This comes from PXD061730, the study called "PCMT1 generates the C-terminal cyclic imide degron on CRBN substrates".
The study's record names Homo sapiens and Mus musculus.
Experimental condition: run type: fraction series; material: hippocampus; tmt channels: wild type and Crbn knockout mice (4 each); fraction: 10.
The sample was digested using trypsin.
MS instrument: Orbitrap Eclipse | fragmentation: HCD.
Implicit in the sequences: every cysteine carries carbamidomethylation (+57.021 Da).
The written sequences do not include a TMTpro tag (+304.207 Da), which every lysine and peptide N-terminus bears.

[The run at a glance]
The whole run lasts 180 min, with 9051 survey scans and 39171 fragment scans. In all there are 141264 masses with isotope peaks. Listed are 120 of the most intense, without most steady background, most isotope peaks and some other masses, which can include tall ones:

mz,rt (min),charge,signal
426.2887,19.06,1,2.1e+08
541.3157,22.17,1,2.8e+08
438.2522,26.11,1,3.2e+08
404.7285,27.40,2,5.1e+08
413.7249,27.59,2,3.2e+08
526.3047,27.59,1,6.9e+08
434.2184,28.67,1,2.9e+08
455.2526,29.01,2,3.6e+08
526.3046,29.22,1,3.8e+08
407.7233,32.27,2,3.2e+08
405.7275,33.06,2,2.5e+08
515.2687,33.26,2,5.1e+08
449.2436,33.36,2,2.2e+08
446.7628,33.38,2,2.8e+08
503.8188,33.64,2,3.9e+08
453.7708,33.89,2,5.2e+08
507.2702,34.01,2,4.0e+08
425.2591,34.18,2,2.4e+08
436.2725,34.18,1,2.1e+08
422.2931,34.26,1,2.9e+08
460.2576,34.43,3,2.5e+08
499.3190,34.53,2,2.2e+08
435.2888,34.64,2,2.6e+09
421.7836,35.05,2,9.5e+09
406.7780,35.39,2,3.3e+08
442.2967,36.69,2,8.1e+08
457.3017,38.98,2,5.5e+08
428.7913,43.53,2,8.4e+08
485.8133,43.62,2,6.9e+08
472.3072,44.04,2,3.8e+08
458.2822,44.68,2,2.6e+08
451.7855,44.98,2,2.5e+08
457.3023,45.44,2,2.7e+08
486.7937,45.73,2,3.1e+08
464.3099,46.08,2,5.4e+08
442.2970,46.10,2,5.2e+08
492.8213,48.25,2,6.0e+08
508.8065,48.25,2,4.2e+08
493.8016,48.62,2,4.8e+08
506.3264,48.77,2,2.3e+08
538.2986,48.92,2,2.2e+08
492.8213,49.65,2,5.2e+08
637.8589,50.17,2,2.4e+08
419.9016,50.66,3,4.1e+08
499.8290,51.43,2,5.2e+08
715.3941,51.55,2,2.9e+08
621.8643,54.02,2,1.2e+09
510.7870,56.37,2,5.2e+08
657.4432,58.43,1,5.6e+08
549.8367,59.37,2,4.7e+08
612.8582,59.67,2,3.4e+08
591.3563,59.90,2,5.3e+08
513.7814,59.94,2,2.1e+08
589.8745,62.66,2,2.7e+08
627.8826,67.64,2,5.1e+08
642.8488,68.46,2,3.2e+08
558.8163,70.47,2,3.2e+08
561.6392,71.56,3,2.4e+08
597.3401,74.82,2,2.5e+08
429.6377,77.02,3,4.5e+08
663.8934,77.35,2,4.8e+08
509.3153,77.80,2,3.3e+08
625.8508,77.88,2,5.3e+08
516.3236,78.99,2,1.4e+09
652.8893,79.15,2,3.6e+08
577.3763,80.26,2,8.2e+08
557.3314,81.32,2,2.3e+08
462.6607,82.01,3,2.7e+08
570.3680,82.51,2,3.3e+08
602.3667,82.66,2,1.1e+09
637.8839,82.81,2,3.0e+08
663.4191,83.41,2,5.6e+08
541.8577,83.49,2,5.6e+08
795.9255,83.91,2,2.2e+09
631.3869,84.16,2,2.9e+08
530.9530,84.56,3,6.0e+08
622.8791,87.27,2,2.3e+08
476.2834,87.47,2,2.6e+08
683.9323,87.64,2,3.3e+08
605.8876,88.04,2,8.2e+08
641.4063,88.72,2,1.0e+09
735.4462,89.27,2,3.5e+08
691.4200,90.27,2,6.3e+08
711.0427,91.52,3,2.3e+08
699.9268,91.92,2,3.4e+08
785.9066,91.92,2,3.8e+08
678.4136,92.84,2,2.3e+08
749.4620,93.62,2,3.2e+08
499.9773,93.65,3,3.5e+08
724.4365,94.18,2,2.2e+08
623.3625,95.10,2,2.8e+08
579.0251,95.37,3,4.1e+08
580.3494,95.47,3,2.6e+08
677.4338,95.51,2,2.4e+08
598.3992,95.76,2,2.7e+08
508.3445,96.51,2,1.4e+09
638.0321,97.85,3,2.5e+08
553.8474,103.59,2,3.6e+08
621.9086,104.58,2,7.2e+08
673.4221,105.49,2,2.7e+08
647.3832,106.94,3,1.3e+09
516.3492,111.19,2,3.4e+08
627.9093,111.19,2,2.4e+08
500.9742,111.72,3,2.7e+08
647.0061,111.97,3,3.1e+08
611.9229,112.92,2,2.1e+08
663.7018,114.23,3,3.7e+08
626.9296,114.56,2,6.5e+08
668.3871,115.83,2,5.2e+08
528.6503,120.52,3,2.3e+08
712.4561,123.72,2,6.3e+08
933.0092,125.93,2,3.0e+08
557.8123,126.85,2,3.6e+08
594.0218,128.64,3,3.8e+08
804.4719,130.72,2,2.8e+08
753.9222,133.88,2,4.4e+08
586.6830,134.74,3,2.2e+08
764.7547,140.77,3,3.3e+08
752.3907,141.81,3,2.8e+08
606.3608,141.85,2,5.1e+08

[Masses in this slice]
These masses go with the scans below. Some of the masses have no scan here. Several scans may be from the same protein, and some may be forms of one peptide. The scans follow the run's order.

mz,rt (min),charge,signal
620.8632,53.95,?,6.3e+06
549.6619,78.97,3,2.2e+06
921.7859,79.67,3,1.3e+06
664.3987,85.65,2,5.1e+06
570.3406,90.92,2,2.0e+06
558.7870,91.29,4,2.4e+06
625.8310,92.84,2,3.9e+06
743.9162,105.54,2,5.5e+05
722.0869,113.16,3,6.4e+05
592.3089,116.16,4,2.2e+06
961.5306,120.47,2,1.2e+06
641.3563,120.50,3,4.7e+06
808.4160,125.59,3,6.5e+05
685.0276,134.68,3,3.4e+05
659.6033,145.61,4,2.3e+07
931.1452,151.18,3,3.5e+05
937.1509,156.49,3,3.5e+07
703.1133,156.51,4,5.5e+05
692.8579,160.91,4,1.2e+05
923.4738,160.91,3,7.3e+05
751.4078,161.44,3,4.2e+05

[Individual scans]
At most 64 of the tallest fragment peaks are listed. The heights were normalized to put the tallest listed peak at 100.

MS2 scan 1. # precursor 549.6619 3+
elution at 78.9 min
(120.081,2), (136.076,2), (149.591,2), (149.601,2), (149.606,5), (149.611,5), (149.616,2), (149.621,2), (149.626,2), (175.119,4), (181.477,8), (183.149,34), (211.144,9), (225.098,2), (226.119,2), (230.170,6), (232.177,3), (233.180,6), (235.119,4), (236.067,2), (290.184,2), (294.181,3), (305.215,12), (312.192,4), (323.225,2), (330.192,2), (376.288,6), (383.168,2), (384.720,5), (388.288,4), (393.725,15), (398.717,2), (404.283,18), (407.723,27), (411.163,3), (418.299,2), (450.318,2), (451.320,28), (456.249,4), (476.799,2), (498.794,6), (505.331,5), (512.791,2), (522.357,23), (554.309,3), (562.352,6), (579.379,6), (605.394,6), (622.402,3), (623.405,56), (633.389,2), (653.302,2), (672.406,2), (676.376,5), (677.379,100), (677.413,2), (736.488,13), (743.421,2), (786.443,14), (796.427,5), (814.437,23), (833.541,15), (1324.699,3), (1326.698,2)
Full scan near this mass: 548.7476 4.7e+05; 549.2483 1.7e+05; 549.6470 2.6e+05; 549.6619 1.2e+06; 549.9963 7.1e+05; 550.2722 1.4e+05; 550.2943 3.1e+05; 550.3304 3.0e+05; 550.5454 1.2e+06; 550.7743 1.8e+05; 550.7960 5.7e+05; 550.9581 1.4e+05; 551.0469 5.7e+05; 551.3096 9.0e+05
Candidate: VTGDHPITAK
Chance of being right: 0.99
Other candidates: nothing close
Fragment matches: 451.32 y1 | 522.36 y2 | 623.41 y3 | 736.49 y4 | 833.54 y5 | 404.28 b1 | 505.33 b2 | 562.35 b3 | 677.38 b4 | 814.44 b5 | 407.72 b5++ | 456.25 b6++ | 512.79 b7++ | 605.39 y3-H2O | 476.80 y6-H2O++ | 796.43 b5-H2O | 398.72 b5-H2O++ | 554.31 b8-H2O++ | 376.29 a1 | 786.44 a5 | 183.15 int(PI-CO) | 211.14 int(PI) | 235.12 int(HP) | 294.18 int(PIT-H2O) | 312.19 int(PIT) | 411.16 int(TGDH) | 305.22 tag ion

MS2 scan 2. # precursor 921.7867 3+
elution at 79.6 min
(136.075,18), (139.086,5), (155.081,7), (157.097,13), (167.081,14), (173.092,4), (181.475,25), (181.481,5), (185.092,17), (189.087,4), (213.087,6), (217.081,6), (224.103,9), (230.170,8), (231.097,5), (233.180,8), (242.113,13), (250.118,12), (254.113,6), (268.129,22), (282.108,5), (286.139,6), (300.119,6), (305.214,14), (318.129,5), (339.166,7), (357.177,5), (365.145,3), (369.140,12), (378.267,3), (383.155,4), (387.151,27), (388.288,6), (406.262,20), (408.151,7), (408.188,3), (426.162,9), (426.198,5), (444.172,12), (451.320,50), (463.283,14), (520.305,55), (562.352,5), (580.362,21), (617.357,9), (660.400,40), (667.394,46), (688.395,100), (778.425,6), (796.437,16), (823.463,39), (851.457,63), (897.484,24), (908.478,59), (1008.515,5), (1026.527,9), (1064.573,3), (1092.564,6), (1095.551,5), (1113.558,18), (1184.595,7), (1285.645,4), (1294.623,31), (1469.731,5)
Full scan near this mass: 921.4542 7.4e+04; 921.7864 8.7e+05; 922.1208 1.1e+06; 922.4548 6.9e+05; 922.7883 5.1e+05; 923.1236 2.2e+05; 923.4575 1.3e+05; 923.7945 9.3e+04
Candidate: TGGPAYGPSSDPSTASETESEK
Chance of being right: 0.99
Other candidates: nothing close
Fragment matches: 451.32 y1 | 580.36 y2 | 667.39 y3 | 796.44 y4 | 897.48 y5 | 1026.53 y6 | 1113.56 y7 | 1184.60 y8 | 1285.65 y9 | 1469.73 y11 | 406.26 b1 | 463.28 b2 | 520.31 b3 | 617.36 b4 | 688.40 b5 | 851.46 b6 | 908.48 b7 | 1092.56 b9 | 1294.62 b11 | 562.35 y2-H2O | 778.43 y4-H2O | 1008.52 y6-H2O | 1095.55 y7-H2O | 378.27 a1 | 660.40 a5 | 823.46 a6 | 1064.57 a9 | 155.08 int(GP) | 157.10 int(PS-CO) | 167.08 int(PS-H2O) | 173.09 int(TA) | 185.09 int(PS) | 189.09 int(ST) | 213.09 int(DP) | 217.08 int(SE) | 224.10 int(GPS-H2O) | 231.10 int(ET) | 242.11 int(GPS) | 268.13 int(PST-H2O) | 282.11 int(SDP-H2O) | 286.14 int(PST) | 300.12 int(SDP) | 318.13 int(SET) | 357.18 int(PSTA) | 387.15 int(PSSD) | 136.08 Y immonium | 305.21 tag ion

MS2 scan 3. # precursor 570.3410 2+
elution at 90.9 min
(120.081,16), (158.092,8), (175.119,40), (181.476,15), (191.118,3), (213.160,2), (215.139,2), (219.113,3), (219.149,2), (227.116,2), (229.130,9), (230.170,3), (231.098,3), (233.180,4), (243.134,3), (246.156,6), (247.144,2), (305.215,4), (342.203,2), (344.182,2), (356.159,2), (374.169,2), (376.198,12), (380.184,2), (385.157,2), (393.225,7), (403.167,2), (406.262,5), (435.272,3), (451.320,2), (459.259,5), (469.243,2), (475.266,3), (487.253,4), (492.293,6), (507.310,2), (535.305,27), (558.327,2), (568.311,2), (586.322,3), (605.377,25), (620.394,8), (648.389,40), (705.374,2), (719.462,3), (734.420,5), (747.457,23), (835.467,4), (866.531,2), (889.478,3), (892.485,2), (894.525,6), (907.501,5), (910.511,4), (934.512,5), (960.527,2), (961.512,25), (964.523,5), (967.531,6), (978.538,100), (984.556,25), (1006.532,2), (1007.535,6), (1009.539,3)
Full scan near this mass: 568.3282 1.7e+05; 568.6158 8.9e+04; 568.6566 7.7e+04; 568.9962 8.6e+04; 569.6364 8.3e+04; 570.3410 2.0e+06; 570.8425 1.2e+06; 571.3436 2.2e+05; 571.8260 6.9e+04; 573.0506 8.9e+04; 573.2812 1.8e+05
Candidate: TEIVFAR
Chance of being right: 0.99
Other candidates: nothing close
Fragment matches: 175.12 y1 | 246.16 y2 | 393.23 y3 | 492.29 y4 | 605.38 y5 | 734.42 y6 | 406.26 b1 | 535.31 b2 | 648.39 b3 | 747.46 b4 | 894.53 b5 | 158.09 y1-NH3 | 229.13 y2-NH3 | 376.20 y3-NH3 | 475.27 y4-NH3 | 507.31 a2 | 620.39 a3 | 719.46 a4 | 866.53 a5 | 191.12 int(FA-CO) | 213.16 int(IV) | 215.14 int(EI-CO) | 219.11 int(FA) | 219.15 int(VF-CO) | 243.13 int(EI) | 247.14 int(VF) | 342.20 int(EIV) | 120.08 F immonium | 305.22 tag ion

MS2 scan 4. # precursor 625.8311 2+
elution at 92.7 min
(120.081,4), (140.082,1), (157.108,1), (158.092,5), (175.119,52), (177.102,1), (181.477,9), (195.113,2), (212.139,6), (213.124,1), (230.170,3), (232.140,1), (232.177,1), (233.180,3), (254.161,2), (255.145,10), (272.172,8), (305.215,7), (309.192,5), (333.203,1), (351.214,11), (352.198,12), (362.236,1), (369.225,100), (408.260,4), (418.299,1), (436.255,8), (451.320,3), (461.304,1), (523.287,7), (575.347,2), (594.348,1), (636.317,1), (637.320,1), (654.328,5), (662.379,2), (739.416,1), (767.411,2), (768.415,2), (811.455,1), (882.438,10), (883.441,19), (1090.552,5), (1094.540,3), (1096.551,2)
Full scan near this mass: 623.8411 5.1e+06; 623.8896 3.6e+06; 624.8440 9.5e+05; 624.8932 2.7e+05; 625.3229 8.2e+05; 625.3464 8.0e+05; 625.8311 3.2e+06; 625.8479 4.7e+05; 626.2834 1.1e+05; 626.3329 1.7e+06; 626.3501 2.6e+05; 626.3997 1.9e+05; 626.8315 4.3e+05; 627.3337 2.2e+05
Candidate: MSMIDPPR
Chance of being right: 0.99
Other candidates: nothing close
Fragment matches: 175.12 y1 | 272.17 y2 | 369.23 y3 | 436.26 b1 | 523.29 b2 | 654.33 b3 | 767.41 b4 | 882.44 b5 | 157.11 y1-H2O | 158.09 y1-NH3 | 254.16 y2-H2O | 255.15 y2-NH3 | 351.21 y3-H2O | 352.20 y3-NH3 | 636.32 b3-H2O | 408.26 a1 | 739.42 a4 | 195.11 int(PP) | 305.22 tag ion

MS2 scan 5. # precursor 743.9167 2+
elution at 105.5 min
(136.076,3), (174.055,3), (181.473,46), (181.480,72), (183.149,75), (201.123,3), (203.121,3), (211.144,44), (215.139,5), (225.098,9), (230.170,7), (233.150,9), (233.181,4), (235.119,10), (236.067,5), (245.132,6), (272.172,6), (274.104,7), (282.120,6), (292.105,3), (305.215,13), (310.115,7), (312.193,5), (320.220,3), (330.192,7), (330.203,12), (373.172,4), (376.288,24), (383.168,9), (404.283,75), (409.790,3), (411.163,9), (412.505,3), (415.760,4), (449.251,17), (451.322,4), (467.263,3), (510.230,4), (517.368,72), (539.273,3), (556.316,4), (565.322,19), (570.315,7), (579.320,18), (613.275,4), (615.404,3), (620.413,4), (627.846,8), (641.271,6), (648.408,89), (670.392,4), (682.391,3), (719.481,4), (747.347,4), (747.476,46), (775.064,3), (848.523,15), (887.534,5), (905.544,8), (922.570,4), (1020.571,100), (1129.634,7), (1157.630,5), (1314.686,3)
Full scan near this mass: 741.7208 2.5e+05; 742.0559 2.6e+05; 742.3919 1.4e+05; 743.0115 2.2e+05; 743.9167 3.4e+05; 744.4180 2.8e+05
Candidate: VIMVTGDHPIT
Chance of being right: 0.99
Other candidates: nothing close
Fragment matches: 233.15 y2 | 330.20 y3 | 467.26 y4 | 404.28 b1 | 517.37 b2 | 648.41 b3 | 747.48 b4 | 848.52 b5 | 905.54 b6 | 1020.57 b7 | 1157.63 b8 | 579.32 b8++ | 627.85 b9++ | 215.14 y2-H2O | 312.19 y3-H2O | 449.25 y4-H2O | 887.53 b6-H2O | 570.32 b8-H2O++ | 376.29 a1 | 620.41 a3 | 719.48 a4 | 1129.63 a8 | 183.15 int(PI-CO) | 201.12 int(VT) | 211.14 int(PI) | 235.12 int(HP) | 245.13 int(IM) | 274.10 int(TGD) | 310.12 int(GDH) | 373.17 int(VTGD) | 411.16 int(TGDH) | 305.22 tag ion

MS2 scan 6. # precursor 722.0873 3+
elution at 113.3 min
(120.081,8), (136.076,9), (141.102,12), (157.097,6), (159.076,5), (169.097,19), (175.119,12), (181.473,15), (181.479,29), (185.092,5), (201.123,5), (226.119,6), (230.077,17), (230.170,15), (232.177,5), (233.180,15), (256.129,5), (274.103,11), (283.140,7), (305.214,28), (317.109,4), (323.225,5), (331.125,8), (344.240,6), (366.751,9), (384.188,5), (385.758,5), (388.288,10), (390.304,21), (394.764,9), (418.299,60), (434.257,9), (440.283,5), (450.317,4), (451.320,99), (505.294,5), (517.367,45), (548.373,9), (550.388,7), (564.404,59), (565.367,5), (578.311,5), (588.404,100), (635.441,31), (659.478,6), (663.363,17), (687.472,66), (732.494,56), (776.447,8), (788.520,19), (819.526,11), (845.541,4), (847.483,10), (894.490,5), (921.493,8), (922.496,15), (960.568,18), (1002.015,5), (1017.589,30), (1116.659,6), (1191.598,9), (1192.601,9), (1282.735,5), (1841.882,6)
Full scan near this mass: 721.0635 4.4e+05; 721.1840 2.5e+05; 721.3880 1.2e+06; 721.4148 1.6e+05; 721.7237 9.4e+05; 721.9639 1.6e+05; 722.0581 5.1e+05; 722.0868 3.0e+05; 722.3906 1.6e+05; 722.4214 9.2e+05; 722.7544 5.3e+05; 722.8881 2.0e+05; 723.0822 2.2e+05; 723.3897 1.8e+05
Candidate: IVAVTGDGVNDSPALK
Chance of being right: 0.99
Other candidates: nothing close
Fragment matches: 451.32 y1 | 564.40 y2 | 635.44 y3 | 732.49 y4 | 366.75 y4++ | 819.53 y5 | 418.30 b1 | 517.37 b2 | 588.40 b3 | 687.47 b4 | 788.52 b5 | 845.54 b6 | 960.57 b7 | 1017.59 b8 | 1116.66 b9 | 390.30 a1 | 659.48 a4 | 141.10 int(PA-CO) | 157.10 int(GV) | 159.08 int(TG) | 169.10 int(PA) | 185.09 int(SP) | 201.12 int(VT) | 230.08 int(ND) | 256.13 int(SPA) | 274.10 int(TGD) | 317.11 int(NDS) | 331.13 int(TGDG) | 305.21 tag ion

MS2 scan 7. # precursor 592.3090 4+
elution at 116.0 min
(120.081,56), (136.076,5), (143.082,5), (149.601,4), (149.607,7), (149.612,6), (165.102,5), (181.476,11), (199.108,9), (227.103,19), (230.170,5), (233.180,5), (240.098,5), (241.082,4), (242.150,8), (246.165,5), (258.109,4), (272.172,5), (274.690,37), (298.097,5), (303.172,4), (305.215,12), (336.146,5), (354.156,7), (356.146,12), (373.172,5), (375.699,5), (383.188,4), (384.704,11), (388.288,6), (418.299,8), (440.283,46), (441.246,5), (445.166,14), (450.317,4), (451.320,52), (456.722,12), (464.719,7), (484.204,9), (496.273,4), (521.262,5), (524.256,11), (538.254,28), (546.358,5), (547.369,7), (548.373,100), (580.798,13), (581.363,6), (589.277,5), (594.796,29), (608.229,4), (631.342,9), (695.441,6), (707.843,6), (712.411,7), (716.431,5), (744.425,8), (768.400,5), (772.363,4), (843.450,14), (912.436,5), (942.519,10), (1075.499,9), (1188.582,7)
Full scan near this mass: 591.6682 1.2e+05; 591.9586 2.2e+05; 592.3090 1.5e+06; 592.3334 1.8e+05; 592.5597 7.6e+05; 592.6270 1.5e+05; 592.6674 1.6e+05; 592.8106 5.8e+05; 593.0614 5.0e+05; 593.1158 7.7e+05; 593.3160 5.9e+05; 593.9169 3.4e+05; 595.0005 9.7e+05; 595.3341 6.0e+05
Candidate: FCHYYLPEEQFPK
Chance of being right: 0.99
Other candidates: nothing close
Fragment matches: 451.32 y1 | 548.37 y2 | 274.69 y2++ | 695.44 y3 | 912.44 b4 | 456.72 b4++ | 1075.50 b5 | 538.25 b5++ | 1188.58 b6 | 594.80 b6++ | 707.84 b8++ | 772.36 b9++ | 199.11 int(PE-CO) | 227.10 int(PE) | 240.10 int(EQ-H2O) | 258.11 int(EQ) | 298.10 int(CH) | 356.15 int(PEE) | 484.20 int(PEEQ) | 120.08 F immonium | 136.08 Y immonium | 305.22 tag ion

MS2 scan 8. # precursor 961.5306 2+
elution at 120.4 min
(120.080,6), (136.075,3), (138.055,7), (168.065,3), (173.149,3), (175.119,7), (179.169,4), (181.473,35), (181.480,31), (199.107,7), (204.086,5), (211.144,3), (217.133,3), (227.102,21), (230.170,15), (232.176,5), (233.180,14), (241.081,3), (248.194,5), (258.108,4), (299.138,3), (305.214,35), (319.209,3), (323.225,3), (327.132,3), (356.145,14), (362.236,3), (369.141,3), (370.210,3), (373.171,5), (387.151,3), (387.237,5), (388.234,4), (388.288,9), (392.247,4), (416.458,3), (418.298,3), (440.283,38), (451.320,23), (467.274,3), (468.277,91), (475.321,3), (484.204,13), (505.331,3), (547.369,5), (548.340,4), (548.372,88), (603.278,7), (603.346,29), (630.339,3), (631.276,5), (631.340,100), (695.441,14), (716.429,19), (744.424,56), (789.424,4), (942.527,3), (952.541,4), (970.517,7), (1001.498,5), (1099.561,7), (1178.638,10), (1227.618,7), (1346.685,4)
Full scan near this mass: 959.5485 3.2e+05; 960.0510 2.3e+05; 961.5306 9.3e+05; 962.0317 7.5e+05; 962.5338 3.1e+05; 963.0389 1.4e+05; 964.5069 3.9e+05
Against scan 7, this peptide measures about 444.16 Da lighter. Shared peaks include that scan's y1, y2 and y3. Moved by the same mass: that scan's b4 to 468.28 (b1 here), b5 to 631.34 (b2 here), b6 to 744.42 (b3 here).
Candidate: YYLPEEQFPK
Chance of being right: 0.99
Other candidates: nothing close
Fragment matches: 451.32 y1 | 548.37 y2 | 695.44 y3 | 952.54 y5 | 1178.64 y7 | 468.28 b1 | 631.34 b2 | 744.42 b3 | 970.52 b5 | 1099.56 b6 | 1227.62 b7 | 440.28 a1 | 603.35 a2 | 716.43 a3 | 942.53 a5 | 199.11 int(PE-CO) | 211.14 int(LP) | 227.10 int(PE) | 258.11 int(EQ) | 356.15 int(PEE) | 369.14 int(EEQ-H2O) | 387.15 int(EEQ) | 484.20 int(PEEQ) | 631.28 int(PEEQF) | 120.08 F immonium | 136.08 Y immonium | 305.21 tag ion

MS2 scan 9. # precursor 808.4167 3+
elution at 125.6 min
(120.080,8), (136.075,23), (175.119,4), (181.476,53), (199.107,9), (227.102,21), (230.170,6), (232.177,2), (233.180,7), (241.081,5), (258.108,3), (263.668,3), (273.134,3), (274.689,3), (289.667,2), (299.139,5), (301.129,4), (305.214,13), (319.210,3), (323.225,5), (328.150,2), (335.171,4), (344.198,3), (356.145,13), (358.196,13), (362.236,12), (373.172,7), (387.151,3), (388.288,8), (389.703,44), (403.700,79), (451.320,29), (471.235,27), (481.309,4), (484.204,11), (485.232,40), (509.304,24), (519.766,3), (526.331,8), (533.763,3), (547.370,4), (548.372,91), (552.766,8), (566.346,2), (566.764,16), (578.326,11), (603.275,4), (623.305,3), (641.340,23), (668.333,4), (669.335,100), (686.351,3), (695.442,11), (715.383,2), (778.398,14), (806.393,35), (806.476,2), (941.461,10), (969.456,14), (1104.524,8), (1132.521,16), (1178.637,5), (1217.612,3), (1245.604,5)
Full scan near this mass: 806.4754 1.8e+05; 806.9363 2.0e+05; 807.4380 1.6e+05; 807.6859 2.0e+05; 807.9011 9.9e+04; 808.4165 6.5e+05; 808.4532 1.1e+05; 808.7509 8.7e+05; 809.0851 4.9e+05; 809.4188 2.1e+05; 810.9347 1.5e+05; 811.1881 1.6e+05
Against scan 7, the neutral mass is about 57.02 Da heavier. Shared peaks include scan 7's y1, y2, y2++ and y3. Shifted by that mass, divided by the ion's charge: that scan's b4 to 969.46 (b5 here), b4++ to 485.23 (b5++ here), b5 to 1132.52 (b6 here), b5++ to 566.76 (b6++ here), b6 to 1245.60 (b7 here).
Candidate: GFCHYYLPEEQFPK
Chance of being right: 0.99
Other candidates: nothing close
Fragment matches: 451.32 y1 | 548.37 y2 | 274.69 y2++ | 695.44 y3 | 1178.64 y7 | 362.24 b1 | 509.30 b2 | 669.34 b3 | 806.39 b4 | 403.70 b4++ | 969.46 b5 | 485.23 b5++ | 1132.52 b6 | 566.76 b6++ | 1245.60 b7 | 623.31 b7++ | 806.48 y4-NH3 | 481.31 a2 | 641.34 a3 | 778.40 a4 | 941.46 a5 | 1104.52 a6 | 1217.61 a7 | 199.11 int(PE-CO) | 227.10 int(PE) | 258.11 int(EQ) | 273.13 int(HY-CO) | 301.13 int(HY) | 356.15 int(PEE) | 387.15 int(EEQ) | 484.20 int(PEEQ) | 120.08 F immonium | 136.08 Y immonium | 305.21 tag ion

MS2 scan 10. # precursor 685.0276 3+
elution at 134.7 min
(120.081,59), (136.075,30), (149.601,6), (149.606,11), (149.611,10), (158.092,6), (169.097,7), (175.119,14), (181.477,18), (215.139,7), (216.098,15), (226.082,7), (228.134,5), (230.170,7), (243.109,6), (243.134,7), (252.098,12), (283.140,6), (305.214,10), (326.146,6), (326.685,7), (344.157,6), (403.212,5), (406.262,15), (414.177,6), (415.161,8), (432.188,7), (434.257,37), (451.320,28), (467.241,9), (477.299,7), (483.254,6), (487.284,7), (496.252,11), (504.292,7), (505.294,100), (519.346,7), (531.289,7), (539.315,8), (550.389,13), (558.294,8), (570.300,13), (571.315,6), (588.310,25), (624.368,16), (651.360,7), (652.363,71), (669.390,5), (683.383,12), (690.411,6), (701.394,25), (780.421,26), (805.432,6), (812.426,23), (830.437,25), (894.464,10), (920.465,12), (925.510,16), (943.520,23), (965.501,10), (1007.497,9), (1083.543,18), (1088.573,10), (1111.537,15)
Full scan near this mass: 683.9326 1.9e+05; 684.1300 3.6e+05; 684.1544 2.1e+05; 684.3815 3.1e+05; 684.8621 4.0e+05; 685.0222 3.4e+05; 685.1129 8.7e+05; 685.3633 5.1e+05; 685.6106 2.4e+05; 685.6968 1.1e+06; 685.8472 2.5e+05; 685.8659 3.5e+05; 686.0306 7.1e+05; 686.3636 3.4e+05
Candidate: no confident match

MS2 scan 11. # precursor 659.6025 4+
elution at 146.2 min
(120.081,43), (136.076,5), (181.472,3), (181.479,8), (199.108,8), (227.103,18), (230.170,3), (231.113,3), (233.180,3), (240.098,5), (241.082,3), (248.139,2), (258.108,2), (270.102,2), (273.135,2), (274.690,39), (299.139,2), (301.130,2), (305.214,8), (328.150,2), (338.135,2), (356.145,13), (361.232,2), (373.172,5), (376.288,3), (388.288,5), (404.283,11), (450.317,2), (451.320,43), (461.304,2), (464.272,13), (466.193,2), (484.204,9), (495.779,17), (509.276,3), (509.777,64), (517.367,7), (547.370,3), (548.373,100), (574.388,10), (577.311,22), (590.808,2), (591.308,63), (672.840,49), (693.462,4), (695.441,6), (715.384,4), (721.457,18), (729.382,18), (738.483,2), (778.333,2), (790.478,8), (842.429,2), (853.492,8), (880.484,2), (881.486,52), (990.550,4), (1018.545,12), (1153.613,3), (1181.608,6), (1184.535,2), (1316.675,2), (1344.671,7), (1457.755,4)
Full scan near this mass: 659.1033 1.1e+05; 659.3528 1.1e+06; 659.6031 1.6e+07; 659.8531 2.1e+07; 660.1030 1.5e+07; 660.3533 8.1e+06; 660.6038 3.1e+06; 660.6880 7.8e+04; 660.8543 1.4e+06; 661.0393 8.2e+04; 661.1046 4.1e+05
Against scan 9, the neutral mass is about 212.15 Da heavier. Recurring here: scan 9's y1, y2, y2++ and y3. Moved by the same mass, divided by the ion's charge: that scan's b1 to 574.39 (b3 here), b2 to 721.46 (b4 here), b3 to 881.49 (b5 here), b4 to 1018.55 (b6 here), b4++ to 509.78 (b6++ here).
Candidate: VLGFCHYYLPEEQFPK
Chance of being right: 0.99
Other candidates: nothing close
Fragment matches: 451.32 y1 | 548.37 y2 | 274.69 y2++ | 695.44 y3 | 404.28 b1 | 517.37 b2 | 574.39 b3 | 721.46 b4 | 881.49 b5 | 1018.55 b6 | 509.78 b6++ | 1181.61 b7 | 591.31 b7++ | 1344.67 b8 | 672.84 b8++ | 1457.76 b9 | 729.38 b9++ | 842.43 b11++ | 376.29 a1 | 693.46 a4 | 853.49 a5 | 990.55 a6 | 1153.61 a7 | 1316.68 a8 | 199.11 int(PE-CO) | 227.10 int(PE) | 240.10 int(EQ-H2O) | 258.11 int(EQ) | 273.14 int(HY-CO) | 301.13 int(HY) | 338.14 int(PEE-H2O) | 356.15 int(PEE) | 484.20 int(PEEQ) | 120.08 F immonium | 136.08 Y immonium | 305.21 tag ion

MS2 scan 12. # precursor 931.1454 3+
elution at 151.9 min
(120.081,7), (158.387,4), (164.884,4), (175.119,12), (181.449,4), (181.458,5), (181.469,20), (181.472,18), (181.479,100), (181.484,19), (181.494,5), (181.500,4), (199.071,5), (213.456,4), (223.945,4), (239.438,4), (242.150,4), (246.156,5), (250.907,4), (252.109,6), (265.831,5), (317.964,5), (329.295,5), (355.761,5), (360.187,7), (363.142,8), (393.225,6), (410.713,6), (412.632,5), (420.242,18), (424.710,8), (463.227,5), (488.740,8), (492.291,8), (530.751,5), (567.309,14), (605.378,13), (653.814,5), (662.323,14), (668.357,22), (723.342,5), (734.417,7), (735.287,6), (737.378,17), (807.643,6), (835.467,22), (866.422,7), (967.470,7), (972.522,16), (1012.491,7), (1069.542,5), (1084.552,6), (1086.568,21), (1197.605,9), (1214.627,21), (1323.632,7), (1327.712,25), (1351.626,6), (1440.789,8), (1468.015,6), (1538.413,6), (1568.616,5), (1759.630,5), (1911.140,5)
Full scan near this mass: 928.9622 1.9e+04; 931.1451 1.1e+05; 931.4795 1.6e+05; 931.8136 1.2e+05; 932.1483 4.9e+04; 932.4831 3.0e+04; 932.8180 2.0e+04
Relative to scan 3, this peptide measures about 1651.75 Da heavier. Shared peaks include that scan's y1, y2, y3, y4, y5 and y6.
Candidate: DFTSEQID[-18.0106]EILQNHTEIVFAR
Chance of being right: 0.55
Other candidates: DFTSEQIDE[-18.0106]ILQNHTEIVFAR (0.25)
Fragment matches (best match): 175.12 y1 | 246.16 y2 | 393.23 y3 | 492.29 y4 | 605.38 y5 | 734.42 y6 | 835.47 y7 | 972.52 y8 | 1086.57 y9 | 1214.63 y10 | 1327.71 y11 | 1440.79 y12 | 420.24 b1 | 567.31 b2 | 668.36 b3 | 1012.49 b6 | 1351.63 b9 | 1069.54 y9-NH3 | 1197.61 y10-NH3 | 737.38 b4-H2O | 866.42 b5-H2O | 1323.63 a9 | 242.15 int(QI) | 252.11 int(NH) | 120.08 F immonium

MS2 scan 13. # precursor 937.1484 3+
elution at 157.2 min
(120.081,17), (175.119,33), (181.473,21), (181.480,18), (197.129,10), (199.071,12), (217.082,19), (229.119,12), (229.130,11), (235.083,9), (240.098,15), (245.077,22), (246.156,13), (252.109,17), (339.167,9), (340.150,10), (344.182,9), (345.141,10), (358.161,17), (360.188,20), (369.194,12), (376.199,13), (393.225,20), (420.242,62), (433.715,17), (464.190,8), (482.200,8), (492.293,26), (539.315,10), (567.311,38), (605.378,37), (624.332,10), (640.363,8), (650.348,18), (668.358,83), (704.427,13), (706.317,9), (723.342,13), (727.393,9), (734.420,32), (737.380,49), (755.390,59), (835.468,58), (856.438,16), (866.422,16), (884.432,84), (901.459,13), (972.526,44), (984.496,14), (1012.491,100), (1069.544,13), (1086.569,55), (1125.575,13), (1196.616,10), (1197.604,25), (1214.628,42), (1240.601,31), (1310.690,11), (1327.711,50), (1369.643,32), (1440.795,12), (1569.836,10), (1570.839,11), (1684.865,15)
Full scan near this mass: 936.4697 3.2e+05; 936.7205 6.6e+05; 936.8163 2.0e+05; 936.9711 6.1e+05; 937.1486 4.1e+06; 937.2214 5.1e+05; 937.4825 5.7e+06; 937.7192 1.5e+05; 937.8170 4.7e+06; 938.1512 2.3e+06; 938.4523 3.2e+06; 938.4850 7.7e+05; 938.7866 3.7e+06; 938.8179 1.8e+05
Compared with scan 3, this peptide measures about 1669.76 Da heavier. Shared peaks include that scan's y1, y2, y3, y4, y5 and y6.
Candidate: DFTSEQIDEILQNHTEIVFAR
Chance of being right: 0.99
Other candidates: nothing close
Fragment matches: 175.12 y1 | 246.16 y2 | 393.23 y3 | 492.29 y4 | 605.38 y5 | 734.42 y6 | 835.47 y7 | 972.53 y8 | 1086.57 y9 | 1214.63 y10 | 1327.71 y11 | 1440.80 y12 | 1569.84 y13 | 1684.87 y14 | 420.24 b1 | 567.31 b2 | 668.36 b3 | 755.39 b4 | 884.43 b5 | 1012.49 b6 | 1125.58 b7 | 1240.60 b8 | 1369.64 b9 | 229.13 y2-NH3 | 376.20 y3-NH3 | 1069.54 y9-NH3 | 1196.62 y10-H2O | 1197.60 y10-NH3 | 1310.69 y11-NH3 | 650.35 b3-H2O | 737.38 b4-H2O | 866.42 b5-H2O | 539.32 a2 | 640.36 a3 | 727.39 a4 | 856.44 a5 | 984.50 a6 | 199.07 int(SE-H2O) | 217.08 int(SE) | 229.12 int(ID) | 245.08 int(DE) | 252.11 int(NH) | 340.15 int(IDE-H2O) | 344.18 int(TEI) | 345.14 int(SEQ) | 358.16 int(IDE) | 482.20 int(NHTE) | 120.08 F immonium | 1570.84 y13 isotope

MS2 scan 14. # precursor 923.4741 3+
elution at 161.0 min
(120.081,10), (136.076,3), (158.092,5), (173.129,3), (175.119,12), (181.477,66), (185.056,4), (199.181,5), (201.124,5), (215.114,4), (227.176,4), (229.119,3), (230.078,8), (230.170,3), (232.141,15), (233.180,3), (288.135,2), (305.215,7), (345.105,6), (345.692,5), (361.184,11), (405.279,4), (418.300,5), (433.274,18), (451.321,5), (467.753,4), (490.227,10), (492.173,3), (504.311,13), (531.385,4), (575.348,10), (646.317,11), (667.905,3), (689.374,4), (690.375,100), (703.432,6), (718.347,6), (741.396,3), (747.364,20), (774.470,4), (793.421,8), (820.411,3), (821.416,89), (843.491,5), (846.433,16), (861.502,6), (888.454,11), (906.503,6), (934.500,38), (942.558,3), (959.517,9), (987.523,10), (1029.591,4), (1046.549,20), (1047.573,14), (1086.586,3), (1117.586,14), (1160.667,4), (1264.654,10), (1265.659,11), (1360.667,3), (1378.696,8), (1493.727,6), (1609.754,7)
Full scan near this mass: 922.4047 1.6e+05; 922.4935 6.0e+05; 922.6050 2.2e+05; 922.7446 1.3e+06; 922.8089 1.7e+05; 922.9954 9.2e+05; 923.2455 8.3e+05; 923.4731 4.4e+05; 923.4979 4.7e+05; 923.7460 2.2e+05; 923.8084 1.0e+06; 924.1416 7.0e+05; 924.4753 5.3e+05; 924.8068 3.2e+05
Candidate: QAADMILLDDNFASIVTGVEEGR
Chance of being right: 0.99
Other candidates: nothing close
Fragment matches: 175.12 y1 | 232.14 y2 | 361.18 y3 | 490.23 y4 | 646.32 y6 | 747.36 y7 | 846.43 y8 | 959.52 y9 | 1046.55 y10 | 1117.59 y11 | 1264.65 y12 | 1378.70 y13 | 1493.73 y14 | 433.27 b1 | 504.31 b2 | 575.35 b3 | 690.38 b4 | 821.42 b5 | 934.50 b6 | 1160.67 b8 | 158.09 y1-NH3 | 215.11 y2-NH3 | 405.28 a1 | 793.42 a5 | 906.50 a6 | 173.13 int(SI-CO) | 199.18 int(IL-CO) | 201.12 int(SI) | 227.18 int(IL) | 229.12 int(LD) | 230.08 int(DN) | 345.11 int(DDN) | 492.17 int(DDNF) | 120.08 F immonium | 305.22 tag ion | 1265.66 y12 isotope

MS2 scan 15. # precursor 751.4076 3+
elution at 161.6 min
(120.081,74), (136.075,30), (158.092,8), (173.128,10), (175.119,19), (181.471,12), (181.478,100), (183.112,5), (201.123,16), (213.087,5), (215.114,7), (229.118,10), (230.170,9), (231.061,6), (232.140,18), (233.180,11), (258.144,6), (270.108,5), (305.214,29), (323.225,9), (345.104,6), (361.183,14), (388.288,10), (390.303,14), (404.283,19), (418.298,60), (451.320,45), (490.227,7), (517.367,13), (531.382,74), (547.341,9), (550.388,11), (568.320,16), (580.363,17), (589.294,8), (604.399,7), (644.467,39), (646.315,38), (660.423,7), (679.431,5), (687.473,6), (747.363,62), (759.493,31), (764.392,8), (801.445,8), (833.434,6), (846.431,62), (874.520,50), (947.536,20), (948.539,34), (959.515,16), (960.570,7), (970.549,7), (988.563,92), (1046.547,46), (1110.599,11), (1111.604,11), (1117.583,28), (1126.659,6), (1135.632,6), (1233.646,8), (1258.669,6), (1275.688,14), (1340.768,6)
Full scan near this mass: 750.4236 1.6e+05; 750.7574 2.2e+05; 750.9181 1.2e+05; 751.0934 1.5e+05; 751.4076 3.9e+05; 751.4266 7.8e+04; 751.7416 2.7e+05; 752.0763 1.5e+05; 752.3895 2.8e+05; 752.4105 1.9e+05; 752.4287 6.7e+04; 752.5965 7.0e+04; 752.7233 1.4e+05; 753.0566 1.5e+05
Relative to scan 14, the neutral mass is about 516.20 Da lighter. Shared peaks include scan 14's y3, y4, y6, y7, y8, y9, y10 and y11. Moved by the same mass: that scan's b6 to 418.30 (b1 here), b8 to 644.47 (b3 here).
Candidate: ILLDDNFASIVTGVEEGR
Chance of being right: 0.99
Other candidates: nothing close
Fragment matches: 175.12 y1 | 232.14 y2 | 361.18 y3 | 490.23 y4 | 589.29 y5 | 646.32 y6 | 747.36 y7 | 846.43 y8 | 959.52 y9 | 1046.55 y10 | 1117.58 y11 | 418.30 b1 | 531.38 b2 | 644.47 b3 | 759.49 b4 | 874.52 b5 | 988.56 b6 | 1135.63 b7 | 158.09 y1-NH3 | 215.11 y2-NH3 | 970.55 b6-H2O | 1275.69 b9-H2O | 390.30 a1 | 960.57 a6 | 173.13 int(SI-CO) | 183.11 int(SI-H2O) | 201.12 int(SI) | 229.12 int(LD) | 231.06 int(DD) | 258.14 int(VTG) | 345.10 int(DDN) | 120.08 F immonium | 305.21 tag ion

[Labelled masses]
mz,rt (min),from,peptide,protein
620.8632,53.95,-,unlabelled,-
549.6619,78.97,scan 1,VTGDHPITAK,Atp1a3 (or a close relative)
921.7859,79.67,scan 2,TGGPAYGPSSDPSTASETESEK,Fxr2
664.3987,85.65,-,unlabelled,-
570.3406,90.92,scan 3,TEIVFAR,Atp1a3 (or a close relative)
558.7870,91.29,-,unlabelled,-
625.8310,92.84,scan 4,MSMIDPPR,Atp1a3 (or a close relative)
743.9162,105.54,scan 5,VIMVTGDHPIT,Atp1a3 (or a close relative)
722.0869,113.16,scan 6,IVAVTGDGVNDSPALK,Atp1a3 (or a close relative)
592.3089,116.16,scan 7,FCHYYLPEEQFPK,Atp1a3
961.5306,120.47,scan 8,YYLPEEQFPK,Atp1a3
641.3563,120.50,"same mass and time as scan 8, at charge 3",YYLPEEQFPK,Atp1a3
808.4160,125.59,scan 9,GFCHYYLPEEQFPK,Atp1a3
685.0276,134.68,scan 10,unlabelled,-
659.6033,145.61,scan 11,VLGFCHYYLPEEQFPK,Atp1a3
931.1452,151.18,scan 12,DFTSEQID[-18.0106]EILQNHTEIVFAR (site uncertain),Atp1a3
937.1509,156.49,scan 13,DFTSEQIDEILQNHTEIVFAR,Atp1a3
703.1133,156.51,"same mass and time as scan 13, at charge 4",DFTSEQIDEILQNHTEIVFAR,Atp1a3
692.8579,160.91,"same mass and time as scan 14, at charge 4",QAADMILLDDNFASIVTGVEEGR,Atp1a3 (or a close relative)
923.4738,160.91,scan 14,QAADMILLDDNFASIVTGVEEGR,Atp1a3 (or a close relative)
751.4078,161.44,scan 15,ILLDDNFASIVTGVEEGR,Atp1a3 (or a close relative)

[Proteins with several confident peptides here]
- Scans 1, 3, 4, 5, 6, 7, 8, 9, 11, 12, 13, 14 and 15: 12 peptides of Sodium/potassium-transporting ATPase subunit alpha-3 (Atp1a3, Q6PIC6). These scans cover residues 542-557, 579-586, 603-615, 662-682, 701-716 and 734-756 of its 1013 residues. 7 of the peptides could also come from a close relative.